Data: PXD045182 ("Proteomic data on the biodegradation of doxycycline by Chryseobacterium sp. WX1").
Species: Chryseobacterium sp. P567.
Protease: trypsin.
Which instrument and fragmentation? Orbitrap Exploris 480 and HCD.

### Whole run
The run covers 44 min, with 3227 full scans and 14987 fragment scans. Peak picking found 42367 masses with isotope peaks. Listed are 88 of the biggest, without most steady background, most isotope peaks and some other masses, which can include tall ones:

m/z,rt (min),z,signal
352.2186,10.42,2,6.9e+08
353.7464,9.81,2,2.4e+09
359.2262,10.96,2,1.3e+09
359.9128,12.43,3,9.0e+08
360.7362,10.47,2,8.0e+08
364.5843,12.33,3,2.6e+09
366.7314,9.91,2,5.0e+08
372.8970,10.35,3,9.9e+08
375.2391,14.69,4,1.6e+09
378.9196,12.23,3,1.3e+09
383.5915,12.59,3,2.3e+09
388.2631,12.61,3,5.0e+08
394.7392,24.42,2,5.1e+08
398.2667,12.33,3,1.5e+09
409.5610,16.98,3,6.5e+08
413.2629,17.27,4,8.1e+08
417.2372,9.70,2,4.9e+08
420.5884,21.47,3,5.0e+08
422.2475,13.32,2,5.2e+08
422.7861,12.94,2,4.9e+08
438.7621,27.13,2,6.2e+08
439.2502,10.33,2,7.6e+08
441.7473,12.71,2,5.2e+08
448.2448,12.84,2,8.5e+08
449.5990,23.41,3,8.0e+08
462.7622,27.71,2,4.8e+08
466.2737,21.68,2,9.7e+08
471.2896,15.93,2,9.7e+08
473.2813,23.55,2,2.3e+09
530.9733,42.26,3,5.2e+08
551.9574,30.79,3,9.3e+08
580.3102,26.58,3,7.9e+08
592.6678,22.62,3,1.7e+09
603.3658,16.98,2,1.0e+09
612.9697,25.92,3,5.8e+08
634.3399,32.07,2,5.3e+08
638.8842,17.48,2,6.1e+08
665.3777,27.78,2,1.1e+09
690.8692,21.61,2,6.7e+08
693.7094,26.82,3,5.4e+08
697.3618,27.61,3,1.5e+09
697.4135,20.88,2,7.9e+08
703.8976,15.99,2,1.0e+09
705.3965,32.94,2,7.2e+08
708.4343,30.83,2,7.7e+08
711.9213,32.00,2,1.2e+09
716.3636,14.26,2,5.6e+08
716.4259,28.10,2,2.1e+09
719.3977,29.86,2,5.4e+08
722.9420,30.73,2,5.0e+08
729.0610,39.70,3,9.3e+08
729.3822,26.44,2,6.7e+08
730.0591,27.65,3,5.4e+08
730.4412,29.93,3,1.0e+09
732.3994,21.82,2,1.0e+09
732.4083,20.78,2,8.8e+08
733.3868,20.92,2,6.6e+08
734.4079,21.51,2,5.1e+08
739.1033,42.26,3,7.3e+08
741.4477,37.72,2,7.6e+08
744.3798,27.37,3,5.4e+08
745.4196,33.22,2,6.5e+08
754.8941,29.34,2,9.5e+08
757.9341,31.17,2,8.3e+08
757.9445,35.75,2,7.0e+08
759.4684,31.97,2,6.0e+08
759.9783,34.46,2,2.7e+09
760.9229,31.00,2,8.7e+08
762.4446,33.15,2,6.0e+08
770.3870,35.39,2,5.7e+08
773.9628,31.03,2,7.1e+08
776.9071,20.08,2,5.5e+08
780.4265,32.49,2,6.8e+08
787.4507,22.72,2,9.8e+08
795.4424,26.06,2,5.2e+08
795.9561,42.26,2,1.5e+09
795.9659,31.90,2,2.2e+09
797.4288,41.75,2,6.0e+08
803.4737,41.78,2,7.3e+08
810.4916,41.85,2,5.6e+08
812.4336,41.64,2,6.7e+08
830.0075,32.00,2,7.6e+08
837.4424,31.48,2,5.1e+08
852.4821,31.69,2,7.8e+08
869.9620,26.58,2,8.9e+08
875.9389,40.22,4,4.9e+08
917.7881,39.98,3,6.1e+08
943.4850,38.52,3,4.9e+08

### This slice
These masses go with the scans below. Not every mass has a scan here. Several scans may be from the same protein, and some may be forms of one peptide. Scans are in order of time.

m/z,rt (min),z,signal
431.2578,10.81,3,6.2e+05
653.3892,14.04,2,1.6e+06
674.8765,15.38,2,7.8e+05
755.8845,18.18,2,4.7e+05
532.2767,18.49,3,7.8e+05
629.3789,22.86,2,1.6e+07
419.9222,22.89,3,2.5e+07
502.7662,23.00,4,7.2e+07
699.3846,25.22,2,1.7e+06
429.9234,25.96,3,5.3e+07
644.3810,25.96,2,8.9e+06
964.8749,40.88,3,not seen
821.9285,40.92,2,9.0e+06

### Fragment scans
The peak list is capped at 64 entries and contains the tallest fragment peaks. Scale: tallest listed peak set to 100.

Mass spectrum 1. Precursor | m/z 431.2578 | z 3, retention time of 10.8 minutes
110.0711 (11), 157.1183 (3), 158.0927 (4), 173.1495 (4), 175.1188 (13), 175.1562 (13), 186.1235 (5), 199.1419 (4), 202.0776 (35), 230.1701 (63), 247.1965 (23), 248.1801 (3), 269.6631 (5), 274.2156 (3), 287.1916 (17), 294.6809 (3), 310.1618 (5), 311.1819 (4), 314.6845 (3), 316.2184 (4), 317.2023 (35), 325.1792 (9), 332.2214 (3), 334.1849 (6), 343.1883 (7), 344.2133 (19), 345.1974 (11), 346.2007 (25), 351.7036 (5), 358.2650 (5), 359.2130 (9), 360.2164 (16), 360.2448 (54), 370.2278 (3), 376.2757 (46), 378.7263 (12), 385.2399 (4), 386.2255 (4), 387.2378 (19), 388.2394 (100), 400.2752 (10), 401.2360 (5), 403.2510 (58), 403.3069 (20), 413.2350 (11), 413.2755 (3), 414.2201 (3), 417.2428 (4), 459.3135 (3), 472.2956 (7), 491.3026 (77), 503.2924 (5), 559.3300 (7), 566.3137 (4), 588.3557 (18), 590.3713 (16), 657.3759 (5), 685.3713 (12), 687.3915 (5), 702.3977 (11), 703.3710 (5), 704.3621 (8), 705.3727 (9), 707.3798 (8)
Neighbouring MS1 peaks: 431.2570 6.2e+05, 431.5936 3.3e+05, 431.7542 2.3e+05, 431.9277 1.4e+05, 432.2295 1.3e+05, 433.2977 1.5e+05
Candidates, best first: {"K[TMT6plex]TENVDK[TMT6plex]": "35%", "[TMT6plex]-KTENVDK[TMT6plex]": "35%"}
These differ only in where the modification sits.
Source protein: Polyprenyl synthetase family protein (EU348_16945, A0A411DR19, Chryseobacterium indologenes), if the peptide is right
Peak labels for the first candidate: 230.1701 (cleaved tag); 294.6809 (b3++); 343.1883 (b4-NH3++); 351.7036 (b4++); 358.2650 (y1-H2O+); 376.2757 (y1+); 401.2360 (b5++); 459.3135 (b2+); 491.3026 (y2+); 588.3557 (b3+); 590.3713 (y3+); 685.3713 (b4-NH3+); 687.3915 (y4-NH3+); 702.3977 (b4+)

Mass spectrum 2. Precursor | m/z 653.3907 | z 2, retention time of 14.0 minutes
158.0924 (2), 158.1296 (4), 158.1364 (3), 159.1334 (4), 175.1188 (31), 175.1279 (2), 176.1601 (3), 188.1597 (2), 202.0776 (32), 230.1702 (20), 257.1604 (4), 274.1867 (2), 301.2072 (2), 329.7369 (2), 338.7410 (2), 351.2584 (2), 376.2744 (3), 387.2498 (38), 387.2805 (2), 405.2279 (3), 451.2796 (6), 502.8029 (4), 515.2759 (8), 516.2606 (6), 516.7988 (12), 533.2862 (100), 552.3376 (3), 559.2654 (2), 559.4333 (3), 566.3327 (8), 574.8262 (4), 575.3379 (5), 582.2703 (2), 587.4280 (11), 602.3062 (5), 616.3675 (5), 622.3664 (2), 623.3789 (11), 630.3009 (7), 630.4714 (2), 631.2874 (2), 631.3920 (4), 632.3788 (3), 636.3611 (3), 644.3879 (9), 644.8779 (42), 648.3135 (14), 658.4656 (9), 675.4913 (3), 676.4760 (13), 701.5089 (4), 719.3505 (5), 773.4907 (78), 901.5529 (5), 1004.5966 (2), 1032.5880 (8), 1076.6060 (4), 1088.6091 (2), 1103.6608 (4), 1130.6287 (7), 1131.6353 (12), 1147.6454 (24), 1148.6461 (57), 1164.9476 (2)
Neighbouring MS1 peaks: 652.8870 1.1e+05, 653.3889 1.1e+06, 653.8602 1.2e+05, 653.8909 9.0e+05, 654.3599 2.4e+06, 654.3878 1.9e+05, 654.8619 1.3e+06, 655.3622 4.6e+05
Candidates, best first: {"[TMT6plex]-K[TMT6plex]AN[Deamidated]QMVR": "99%"}
Source protein: Large ribosomal subunit protein uL1 (rplA, A0A1Z3W5K2, Chryseobacterium indologenes)
Peak labels: 158.0924 (y1-NH3+); 175.1188 (y1+); 230.1702 (cleaved tag); 257.1604 (y2-NH3+); 274.1867 (y2+); 405.2279 (y3+); 451.2796 (b4++); 515.2759 (y4-H2O+); 516.2606 (y4-NH3+); 516.7988 (b5++); 533.2862 (y4+); 559.4333 (a1+); 566.3327 (b6++); 587.4280 (b1+); 630.4714 (a2+); 631.2874 (y5-NH3+); 644.3879 (precursor-H2O++); 644.8779 (precursor-NH3++); 648.3135 (y5+); 658.4656 (b2+); 719.3505 (y6+); 773.4907 (b3+); 901.5529 (b4+); 1004.5966 (a5+); 1032.5880 (b5+)

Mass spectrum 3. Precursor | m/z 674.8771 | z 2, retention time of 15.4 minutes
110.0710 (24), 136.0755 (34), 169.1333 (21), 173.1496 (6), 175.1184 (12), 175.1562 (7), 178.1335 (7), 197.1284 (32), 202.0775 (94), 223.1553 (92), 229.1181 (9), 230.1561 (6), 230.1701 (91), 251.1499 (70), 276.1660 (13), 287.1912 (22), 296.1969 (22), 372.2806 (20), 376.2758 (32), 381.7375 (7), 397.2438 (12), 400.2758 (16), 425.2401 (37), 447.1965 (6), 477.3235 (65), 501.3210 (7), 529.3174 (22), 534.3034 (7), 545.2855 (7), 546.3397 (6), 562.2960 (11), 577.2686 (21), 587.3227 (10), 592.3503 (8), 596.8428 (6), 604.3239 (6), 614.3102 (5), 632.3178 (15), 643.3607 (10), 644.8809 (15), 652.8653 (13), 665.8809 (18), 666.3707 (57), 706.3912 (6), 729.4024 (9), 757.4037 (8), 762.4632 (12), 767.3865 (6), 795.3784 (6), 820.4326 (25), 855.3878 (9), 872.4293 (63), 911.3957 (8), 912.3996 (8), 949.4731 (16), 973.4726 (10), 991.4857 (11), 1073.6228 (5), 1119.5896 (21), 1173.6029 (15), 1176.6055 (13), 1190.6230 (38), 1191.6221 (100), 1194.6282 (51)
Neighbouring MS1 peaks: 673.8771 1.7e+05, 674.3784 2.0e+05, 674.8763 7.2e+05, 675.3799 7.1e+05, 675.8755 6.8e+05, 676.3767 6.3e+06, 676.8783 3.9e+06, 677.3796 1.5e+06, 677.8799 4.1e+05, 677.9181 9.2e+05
Candidates, best first: {"[TMT6plex]-GIENNDTK[TMT6plex]": "99%"}
Source protein: succinate dehydrogenase (EU348_02085, A0A411DI48, Chryseobacterium indologenes)
Peak labels: 230.1701 (cleaved tag); 287.1912 (b1+); 372.2806 (a2+); 376.2758 (y1+); 400.2758 (b2+); 477.3235 (y2+); 501.3210 (a3+); 529.3174 (b3+); 592.3503 (y3+); 643.3607 (b4+); 706.3912 (y4+); 757.4037 (b5+); 820.4326 (y5+); 872.4293 (b6+); 949.4731 (y6+); 973.4726 (b7+)

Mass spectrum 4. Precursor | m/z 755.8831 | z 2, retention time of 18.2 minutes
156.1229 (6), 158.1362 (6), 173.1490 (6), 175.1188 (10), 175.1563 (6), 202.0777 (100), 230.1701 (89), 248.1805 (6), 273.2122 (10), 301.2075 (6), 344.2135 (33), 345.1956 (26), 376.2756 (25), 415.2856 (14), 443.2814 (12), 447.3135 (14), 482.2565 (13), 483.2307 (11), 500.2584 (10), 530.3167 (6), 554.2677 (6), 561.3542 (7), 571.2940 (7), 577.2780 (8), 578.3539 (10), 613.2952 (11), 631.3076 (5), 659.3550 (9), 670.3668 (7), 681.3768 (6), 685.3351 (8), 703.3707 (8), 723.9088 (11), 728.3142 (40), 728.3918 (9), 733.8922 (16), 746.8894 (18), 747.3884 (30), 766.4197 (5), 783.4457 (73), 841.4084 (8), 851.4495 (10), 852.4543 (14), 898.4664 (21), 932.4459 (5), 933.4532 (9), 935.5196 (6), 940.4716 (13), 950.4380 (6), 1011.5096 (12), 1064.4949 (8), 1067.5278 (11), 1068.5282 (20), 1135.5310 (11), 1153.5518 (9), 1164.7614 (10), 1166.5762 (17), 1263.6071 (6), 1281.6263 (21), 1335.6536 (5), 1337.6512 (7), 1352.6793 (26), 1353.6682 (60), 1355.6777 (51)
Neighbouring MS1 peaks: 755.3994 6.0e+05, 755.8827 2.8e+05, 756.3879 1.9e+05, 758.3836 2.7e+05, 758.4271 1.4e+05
Candidates, best first: {"[TMT6plex]-DHMN[Deamidated]LVAPNNR": "99%"}
Source protein: succinate dehydrogenase (EU348_02085, A0A411DI48, Chryseobacterium indologenes)
Peak labels: 175.1188 (y1+); 230.1701 (cleaved tag); 345.1956 (b1+); 482.2565 (b2+); 483.2307 (y4-NH3+); 500.2584 (y4+); 554.2677 (y5-NH3+); 571.2940 (y5+); 613.2952 (b3+); 670.3668 (y6+); 728.3142 (b4+); 746.8894 (precursor-H2O++); 747.3884 (precursor-H2O++ isotope); 766.4197 (y7-NH3+); 783.4457 (y7+); 841.4084 (b5+); 898.4664 (y8+); 940.4716 (b6+); 1011.5096 (b7+); 1166.5762 (y10+)

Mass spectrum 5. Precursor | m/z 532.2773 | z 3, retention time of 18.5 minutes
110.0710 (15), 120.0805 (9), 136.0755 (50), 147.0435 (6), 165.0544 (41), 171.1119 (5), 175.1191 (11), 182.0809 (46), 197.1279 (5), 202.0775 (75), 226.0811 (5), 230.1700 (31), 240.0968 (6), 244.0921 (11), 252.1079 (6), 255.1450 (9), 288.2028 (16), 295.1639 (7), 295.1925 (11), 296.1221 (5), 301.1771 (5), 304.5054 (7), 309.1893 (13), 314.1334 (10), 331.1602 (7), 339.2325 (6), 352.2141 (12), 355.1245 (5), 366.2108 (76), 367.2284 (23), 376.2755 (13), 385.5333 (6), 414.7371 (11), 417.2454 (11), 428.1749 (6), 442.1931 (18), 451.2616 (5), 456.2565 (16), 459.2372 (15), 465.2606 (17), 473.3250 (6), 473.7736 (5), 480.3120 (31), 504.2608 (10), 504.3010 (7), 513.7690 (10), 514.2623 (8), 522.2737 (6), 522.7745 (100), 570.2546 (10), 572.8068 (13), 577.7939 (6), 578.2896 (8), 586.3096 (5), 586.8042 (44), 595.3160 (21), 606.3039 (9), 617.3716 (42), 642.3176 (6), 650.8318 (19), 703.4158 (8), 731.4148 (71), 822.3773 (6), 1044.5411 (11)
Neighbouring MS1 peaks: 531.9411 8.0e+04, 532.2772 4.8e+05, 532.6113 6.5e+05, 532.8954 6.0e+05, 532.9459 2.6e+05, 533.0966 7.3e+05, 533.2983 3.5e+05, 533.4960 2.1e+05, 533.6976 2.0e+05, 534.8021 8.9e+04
Candidates, best first: {"[TMT6plex]-HIHNPTDQQIY": "50%", "[TMT6plex]-HLHNPTDQQIY": "50%"}
The I/L forms fit the peaks equally well.
Source protein: succinate dehydrogenase (EU348_02085, A0A411DI48, Chryseobacterium indologenes)
Peak labels for the first candidate: 110.0710 (H immonium); 136.0755 (Y immonium); 182.0809 (y1+); 230.1700 (cleaved tag); 244.0921 (DQ internal); 252.1079 (HN internal); 295.1639 (y2+); 296.1221 (PTD-H2O internal); 309.1893 (b3++); 314.1334 (PTD internal); 339.2325 (a1+); 366.2108 (b4++); 367.2284 (b1+); 414.7371 (b5++); 428.1749 (NPTD internal); 442.1931 (PTDQ internal); 456.2565 (b6-H2O++); 465.2606 (b6++); 480.3120 (b2+); 513.7690 (b7-H2O++); 514.2623 (b7-NH3++); 522.7745 (b7++); 570.2546 (PTDQQ internal); 577.7939 (b8-H2O++); 578.2896 (b8-NH3++); 586.8042 (b8++); 617.3716 (b3+); 642.3176 (b9-NH3++); 650.8318 (b9++); 703.4158 (a4+); 731.4148 (b4+); 1044.5411 (b7+)

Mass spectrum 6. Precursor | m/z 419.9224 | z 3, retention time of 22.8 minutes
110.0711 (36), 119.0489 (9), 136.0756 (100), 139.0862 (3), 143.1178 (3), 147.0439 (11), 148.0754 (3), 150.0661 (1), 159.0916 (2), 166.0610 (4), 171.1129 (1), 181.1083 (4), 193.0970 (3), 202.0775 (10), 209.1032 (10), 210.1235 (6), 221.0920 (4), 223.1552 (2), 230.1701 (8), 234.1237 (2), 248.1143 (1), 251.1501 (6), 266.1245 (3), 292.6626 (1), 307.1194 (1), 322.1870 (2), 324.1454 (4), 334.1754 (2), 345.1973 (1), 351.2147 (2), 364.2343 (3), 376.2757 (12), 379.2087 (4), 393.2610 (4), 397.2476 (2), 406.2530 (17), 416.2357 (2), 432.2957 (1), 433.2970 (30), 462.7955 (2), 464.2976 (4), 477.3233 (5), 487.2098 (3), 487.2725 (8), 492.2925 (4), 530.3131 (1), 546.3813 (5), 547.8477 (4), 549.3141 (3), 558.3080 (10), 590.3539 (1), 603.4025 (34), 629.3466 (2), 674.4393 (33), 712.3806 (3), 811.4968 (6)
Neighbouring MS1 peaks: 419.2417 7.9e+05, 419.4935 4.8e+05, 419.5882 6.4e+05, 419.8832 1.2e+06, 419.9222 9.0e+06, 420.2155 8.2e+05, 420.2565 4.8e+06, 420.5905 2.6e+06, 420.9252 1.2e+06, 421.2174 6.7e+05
Candidates, best first: {"YGIIHAGIGK[TMT6plex]": "99%"}
Source protein: Large ribosomal subunit protein uL1 (rplA, A0A1Z3W5K2, Chryseobacterium indologenes)
Peak labels: 110.0711 (H immonium); 136.0756 (Y immonium); 143.1178 (GI-CO internal); 171.1129 (GI internal); 181.1083 (HA-CO internal); 193.0970 (a2+); 209.1032 (HA internal); 221.0920 (b2+); 223.1552 (IH-CO internal); 230.1701 (cleaved tag); 251.1501 (IH internal); 266.1245 (HAG internal); 292.6626 (b5++); 322.1870 (IHA internal); 334.1754 (b3+); 364.2343 (IIH internal); 376.2757 (y1+); 379.2087 (IHAG internal); 406.2530 (y6++); 433.2970 (y2+); 462.7955 (y7++); 546.3813 (y3+); 547.8477 (y9++); 603.4025 (y4+); 674.4393 (y5+); 712.3806 (b7+); 811.4968 (y6+)

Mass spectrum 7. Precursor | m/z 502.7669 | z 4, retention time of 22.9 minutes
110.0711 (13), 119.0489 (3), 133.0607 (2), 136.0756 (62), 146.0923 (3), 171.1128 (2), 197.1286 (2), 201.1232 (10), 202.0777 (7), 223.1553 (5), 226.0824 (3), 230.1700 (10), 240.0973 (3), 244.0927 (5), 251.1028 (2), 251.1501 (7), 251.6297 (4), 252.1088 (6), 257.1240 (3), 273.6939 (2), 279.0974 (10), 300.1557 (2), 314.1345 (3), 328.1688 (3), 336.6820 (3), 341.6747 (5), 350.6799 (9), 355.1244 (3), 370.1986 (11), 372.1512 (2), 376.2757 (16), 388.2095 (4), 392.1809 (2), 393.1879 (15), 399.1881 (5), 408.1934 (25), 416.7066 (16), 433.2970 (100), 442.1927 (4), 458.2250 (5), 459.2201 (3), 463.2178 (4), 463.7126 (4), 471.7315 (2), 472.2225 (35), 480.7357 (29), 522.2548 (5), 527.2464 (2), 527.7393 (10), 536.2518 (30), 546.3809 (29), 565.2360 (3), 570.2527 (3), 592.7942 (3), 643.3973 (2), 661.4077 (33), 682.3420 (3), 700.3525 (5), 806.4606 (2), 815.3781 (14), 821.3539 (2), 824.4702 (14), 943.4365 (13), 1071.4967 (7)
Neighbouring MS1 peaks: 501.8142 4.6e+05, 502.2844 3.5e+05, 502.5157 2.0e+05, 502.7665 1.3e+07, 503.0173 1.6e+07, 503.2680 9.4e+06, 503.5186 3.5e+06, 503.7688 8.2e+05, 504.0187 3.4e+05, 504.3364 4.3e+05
Candidates, best first: {"HIHNPTDQQIYDLGK[TMT6plex]": "50%", "HLHNPTDQQIYDLGK[TMT6plex]": "50%"}
The I/L forms fit the peaks equally well.
Source protein: succinate dehydrogenase (EU348_02085, A0A411DI48, Chryseobacterium indologenes)
Peak labels for the first candidate: 110.0711 (H immonium); 136.0756 (Y immonium); 171.1128 (LG internal); 223.1553 (a2+); 230.1700 (cleaved tag); 244.0927 (DQ internal); 251.1028 (YD-CO internal); 251.1501 (b2+); 251.6297 (b4++); 252.1088 (HN internal); 257.1240 (QQ internal); 273.6939 (y3++); 279.0974 (YD internal); 300.1557 (b5++); 314.1345 (PTD internal); 341.6747 (b6-H2O++); 350.6799 (b6++); 370.1986 (b3-H2O+); 372.1512 (DQQ internal); 376.2757 (y1+); 388.2095 (b3+); 392.1809 (IYD internal); 399.1881 (b7-H2O++); 408.1934 (b7++); 433.2970 (y2+); 442.1927 (PTDQ internal); 463.2178 (b8-H2O++); 463.7126 (b8-NH3++); 472.2225 (b8++); 527.2464 (b9-H2O++); 527.7393 (b9-NH3++); 536.2518 (b9++); 546.3809 (y3+); 570.2527 (PTDQQ internal); 592.7942 (b10++); 643.3973 (y4-H2O+); 661.4077 (y4+); 682.3420 (b6-H2O+); 700.3525 (b6+); 806.4606 (y5-H2O+); 815.3781 (b7+); 824.4702 (y5+); 943.4365 (b8+); 1071.4967 (b9+)

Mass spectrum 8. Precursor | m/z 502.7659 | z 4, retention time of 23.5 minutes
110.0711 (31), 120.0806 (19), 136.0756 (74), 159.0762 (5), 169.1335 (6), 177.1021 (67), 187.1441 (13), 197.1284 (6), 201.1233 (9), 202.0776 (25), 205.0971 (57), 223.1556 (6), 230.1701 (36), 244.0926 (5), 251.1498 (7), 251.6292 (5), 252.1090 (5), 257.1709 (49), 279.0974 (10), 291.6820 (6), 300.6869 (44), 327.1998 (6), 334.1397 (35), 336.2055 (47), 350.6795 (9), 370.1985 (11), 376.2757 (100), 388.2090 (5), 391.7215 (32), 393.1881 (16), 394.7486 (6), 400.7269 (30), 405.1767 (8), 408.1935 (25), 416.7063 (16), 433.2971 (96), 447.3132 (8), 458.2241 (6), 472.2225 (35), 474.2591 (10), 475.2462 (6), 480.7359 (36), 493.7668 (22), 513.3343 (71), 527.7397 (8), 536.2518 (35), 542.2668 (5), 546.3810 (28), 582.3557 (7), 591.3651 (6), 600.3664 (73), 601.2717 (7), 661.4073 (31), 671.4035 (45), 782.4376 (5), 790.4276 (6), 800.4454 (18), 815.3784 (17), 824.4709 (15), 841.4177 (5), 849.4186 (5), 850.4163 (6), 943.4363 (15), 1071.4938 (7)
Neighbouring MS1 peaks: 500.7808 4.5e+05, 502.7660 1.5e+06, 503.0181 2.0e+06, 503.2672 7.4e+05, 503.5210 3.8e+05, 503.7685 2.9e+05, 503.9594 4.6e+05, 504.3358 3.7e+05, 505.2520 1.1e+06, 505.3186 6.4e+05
Candidates, best first: {"HIHNPTDQQIYDLGK[TMT6plex]": "50%", "HLHNPTDQQIYDLGK[TMT6plex]": "50%"}
The I/L forms fit the peaks equally well.
Source protein: succinate dehydrogenase (EU348_02085, A0A411DI48, Chryseobacterium indologenes)
Peak labels for the first candidate: 110.0711 (H immonium); 136.0756 (Y immonium); 223.1556 (a2+); 230.1701 (cleaved tag); 251.1498 (b2+); 251.6292 (b4++); 350.6795 (b6++); 370.1985 (b3-H2O+); 376.2757 (y1+); 388.2090 (b3+); 408.1935 (b7++); 433.2971 (y2+); 472.2225 (b8++); 527.7397 (b9-NH3++); 536.2518 (b9++); 546.3810 (y3+); 661.4073 (y4+); 815.3784 (b7+); 824.4709 (y5+); 943.4363 (b8+); 1071.4938 (b9+)

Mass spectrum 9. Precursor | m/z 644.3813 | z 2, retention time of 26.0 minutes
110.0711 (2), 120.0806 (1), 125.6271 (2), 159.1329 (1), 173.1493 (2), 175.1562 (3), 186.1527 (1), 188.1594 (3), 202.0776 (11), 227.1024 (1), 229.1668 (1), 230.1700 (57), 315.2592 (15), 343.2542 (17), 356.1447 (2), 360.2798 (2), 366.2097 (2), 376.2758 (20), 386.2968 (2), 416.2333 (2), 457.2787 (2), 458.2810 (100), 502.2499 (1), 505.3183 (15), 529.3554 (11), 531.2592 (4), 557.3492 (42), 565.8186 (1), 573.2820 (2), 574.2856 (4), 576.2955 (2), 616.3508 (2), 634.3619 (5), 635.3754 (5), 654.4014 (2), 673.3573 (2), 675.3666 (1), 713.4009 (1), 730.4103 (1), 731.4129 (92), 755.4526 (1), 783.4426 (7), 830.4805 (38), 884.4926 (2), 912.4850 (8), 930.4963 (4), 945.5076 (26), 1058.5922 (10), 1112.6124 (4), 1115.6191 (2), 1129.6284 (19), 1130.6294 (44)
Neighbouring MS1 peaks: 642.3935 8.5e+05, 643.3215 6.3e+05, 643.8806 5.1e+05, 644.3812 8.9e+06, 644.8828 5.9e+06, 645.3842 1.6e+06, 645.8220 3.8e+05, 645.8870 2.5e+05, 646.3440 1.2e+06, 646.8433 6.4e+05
Candidates, best first: {"[TMT6plex]-IDVPEEK[TMT6plex]": "99%"}
Source protein: Polyprenyl synthetase family protein (EU348_16945, A0A411DR19, Chryseobacterium indologenes)
Peak labels: 227.1024 (PE internal); 230.1700 (cleaved tag); 315.2592 (a1+); 343.2542 (b1+); 356.1447 (PEE internal); 366.2097 (y4++); 376.2758 (y1+); 458.2810 (b2+); 505.3183 (y2+); 529.3554 (a3+); 557.3492 (b3+); 616.3508 (y3-H2O+); 634.3619 (y3+); 635.3754 (precursor-H2O++); 654.4014 (b4+); 713.4009 (y4-H2O+); 731.4129 (y4+); 755.4526 (a5+); 783.4426 (b5+); 830.4805 (y5+); 884.4926 (a6+); 912.4850 (b6+); 945.5076 (y6+)

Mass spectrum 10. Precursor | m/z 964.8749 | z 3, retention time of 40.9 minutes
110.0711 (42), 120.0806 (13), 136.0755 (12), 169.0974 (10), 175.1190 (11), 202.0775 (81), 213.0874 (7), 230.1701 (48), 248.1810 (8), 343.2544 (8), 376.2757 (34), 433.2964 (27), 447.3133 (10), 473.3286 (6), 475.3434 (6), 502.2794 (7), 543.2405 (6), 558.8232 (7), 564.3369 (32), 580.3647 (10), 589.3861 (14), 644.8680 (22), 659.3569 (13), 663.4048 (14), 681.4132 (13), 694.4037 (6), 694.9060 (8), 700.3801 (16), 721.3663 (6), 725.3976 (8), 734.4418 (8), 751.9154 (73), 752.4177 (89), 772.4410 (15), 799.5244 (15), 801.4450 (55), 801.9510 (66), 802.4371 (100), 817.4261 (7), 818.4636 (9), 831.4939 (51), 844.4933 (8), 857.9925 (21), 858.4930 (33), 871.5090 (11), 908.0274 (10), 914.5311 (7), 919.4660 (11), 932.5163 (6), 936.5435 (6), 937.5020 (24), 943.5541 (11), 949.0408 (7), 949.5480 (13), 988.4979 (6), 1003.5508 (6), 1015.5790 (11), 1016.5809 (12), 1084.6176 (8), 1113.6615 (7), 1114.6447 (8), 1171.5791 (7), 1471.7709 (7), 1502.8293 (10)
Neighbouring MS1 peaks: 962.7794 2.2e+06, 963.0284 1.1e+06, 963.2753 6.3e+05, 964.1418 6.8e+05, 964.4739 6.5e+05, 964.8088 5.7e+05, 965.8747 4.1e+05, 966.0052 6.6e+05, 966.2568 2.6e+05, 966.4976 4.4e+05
Candidates, best first: {"[TMT6plex]-IK[TMT6plex]EGWTDVDVIVTM[Oxidation]PAVMGK[TMT6plex]": "99%"}
Source protein: Large ribosomal subunit protein uL1 (rplA, A0A1Z3W5K2, Chryseobacterium indologenes)
Peak labels: 230.1701 (cleaved tag); 343.2544 (b1+); 376.2757 (y1+); 433.2964 (y2+); 564.3369 (y3+); 644.8680 (b7++); 663.4048 (y4+); 694.4037 (b8++); 694.9060 (b8++ isotope); 734.4418 (y5+); 751.9154 (b9++); 752.4177 (b9++ isotope); 801.4450 (b10++); 801.9510 (b10++ isotope); 831.4939 (y6+); 857.9925 (b11++); 858.4930 (b11++ isotope); 914.5311 (y7-CH4SO+); 949.0408 (b13-H2O++); 949.5480 (b13-H2O++ isotope); 1015.5790 (y8-CH4SO+); 1016.5809 (y8-CH4SO+ isotope); 1114.6447 (y9-CH4SO+); 1502.8293 (b9+)

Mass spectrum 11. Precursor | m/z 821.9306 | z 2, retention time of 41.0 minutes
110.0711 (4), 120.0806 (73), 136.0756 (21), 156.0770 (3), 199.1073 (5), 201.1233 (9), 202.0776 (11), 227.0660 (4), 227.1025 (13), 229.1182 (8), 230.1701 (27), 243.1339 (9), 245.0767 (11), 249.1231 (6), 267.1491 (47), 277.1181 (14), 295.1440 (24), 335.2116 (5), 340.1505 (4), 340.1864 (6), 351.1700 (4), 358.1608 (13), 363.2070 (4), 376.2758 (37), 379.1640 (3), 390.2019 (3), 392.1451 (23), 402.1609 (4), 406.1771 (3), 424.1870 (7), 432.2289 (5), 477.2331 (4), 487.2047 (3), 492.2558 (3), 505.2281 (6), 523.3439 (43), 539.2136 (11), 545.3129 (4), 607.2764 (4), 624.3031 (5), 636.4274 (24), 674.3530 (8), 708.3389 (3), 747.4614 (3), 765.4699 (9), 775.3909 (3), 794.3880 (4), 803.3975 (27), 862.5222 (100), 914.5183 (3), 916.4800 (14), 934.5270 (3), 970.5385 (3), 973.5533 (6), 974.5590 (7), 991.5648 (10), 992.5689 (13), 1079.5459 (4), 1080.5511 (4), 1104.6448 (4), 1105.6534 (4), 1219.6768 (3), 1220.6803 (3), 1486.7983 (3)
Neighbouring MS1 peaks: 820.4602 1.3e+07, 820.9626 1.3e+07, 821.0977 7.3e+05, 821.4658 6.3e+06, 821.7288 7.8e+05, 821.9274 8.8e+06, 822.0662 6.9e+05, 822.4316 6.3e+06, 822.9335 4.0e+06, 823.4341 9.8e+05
Candidates, best first: {"FFEDLEPEIFK[TMT6plex]": "99%"}
Source protein: Polyprenyl synthetase family protein (EU348_16945, A0A411DR19, Chryseobacterium indologenes)
Peak labels: 120.0806 (F immonium); 199.1073 (EP-CO internal); 201.1233 (DL-CO internal); 227.0660 (ED-H2O internal); 227.1025 (EP internal); 229.1182 (DL internal); 230.1701 (cleaved tag); 243.1339 (LE internal); 245.0767 (ED internal); 249.1231 (FE-CO internal); 267.1491 (a2+); 277.1181 (FE internal); 295.1440 (b2+); 340.1505 (EDL-H2O internal); 340.1864 (LEP internal); 358.1608 (EDL internal); 376.2758 (y1+); 390.2019 (EIF internal); 392.1451 (FED internal); 406.1771 (b3-H2O+); 424.1870 (b3+); 487.2047 (EDLE internal); 505.2281 (FEDL internal); 523.3439 (y2+); 539.2136 (b4+); 636.4274 (y3+); 747.4614 (y4-H2O+); 765.4699 (y4+); 862.5222 (y5+); 973.5533 (y6-H2O+); 974.5590 (y6-H2O+ isotope); 991.5648 (y6+); 1104.6448 (y7+); 1105.6534 (y7+ isotope); 1219.6768 (y8+); 1220.6803 (y8+ isotope)

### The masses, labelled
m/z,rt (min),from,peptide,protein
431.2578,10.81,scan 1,K[TMT6plex]TENVDK[TMT6plex] (only a guess),"Polyprenyl synthetase family protein (A0A411DR19), if the peptide is right"
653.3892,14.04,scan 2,[TMT6plex]-K[TMT6plex]AN[Deamidated]QMVR,rplA
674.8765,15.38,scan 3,[TMT6plex]-GIENNDTK[TMT6plex],succinate dehydrogenase (A0A411DI48)
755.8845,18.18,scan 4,[TMT6plex]-DHMN[Deamidated]LVAPNNR,succinate dehydrogenase (A0A411DI48)
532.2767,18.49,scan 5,[TMT6plex]-HIHNPTDQQIY (I or L uncertain),succinate dehydrogenase (A0A411DI48)
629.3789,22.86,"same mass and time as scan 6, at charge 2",YGIIHAGIGK[TMT6plex],rplA
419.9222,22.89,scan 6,YGIIHAGIGK[TMT6plex],rplA
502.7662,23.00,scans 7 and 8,HIHNPTDQQIYDLGK[TMT6plex] (I or L uncertain),succinate dehydrogenase (A0A411DI48)
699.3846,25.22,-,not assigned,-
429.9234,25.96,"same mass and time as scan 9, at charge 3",[TMT6plex]-IDVPEEK[TMT6plex],Polyprenyl synthetase family protein (A0A411DR19)
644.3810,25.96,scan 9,[TMT6plex]-IDVPEEK[TMT6plex],Polyprenyl synthetase family protein (A0A411DR19)
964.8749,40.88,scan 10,[TMT6plex]-IK[TMT6plex]EGWTDVDVIVTM[Oxidation]PAVMGK[TMT6plex],rplA
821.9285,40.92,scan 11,FFEDLEPEIFK[TMT6plex],Polyprenyl synthetase family protein (A0A411DR19)

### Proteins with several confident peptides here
- Scans 2, 6 and 10: 3 peptides of Large ribosomal subunit protein uL1 (rplA, A0A1Z3W5K2, Chryseobacterium indologenes). These scans cover residues 54-60, 104-123 and 168-177 of its 230 residues.
- Scans 3, 4, 5, 7 and 8: 4 peptides of succinate dehydrogenase (EU348_02085, A0A411DI48, Chryseobacterium indologenes). These scans cover residues 22-32, 354-361 and 384-398 of its 670 residues.
- Scans 9 and 11: 2 peptides of Polyprenyl synthetase family protein (EU348_16945, A0A411DR19, Chryseobacterium indologenes). These scans cover residues 117-127 and 301-307 of its 323 residues. Scan 1 may belong here too.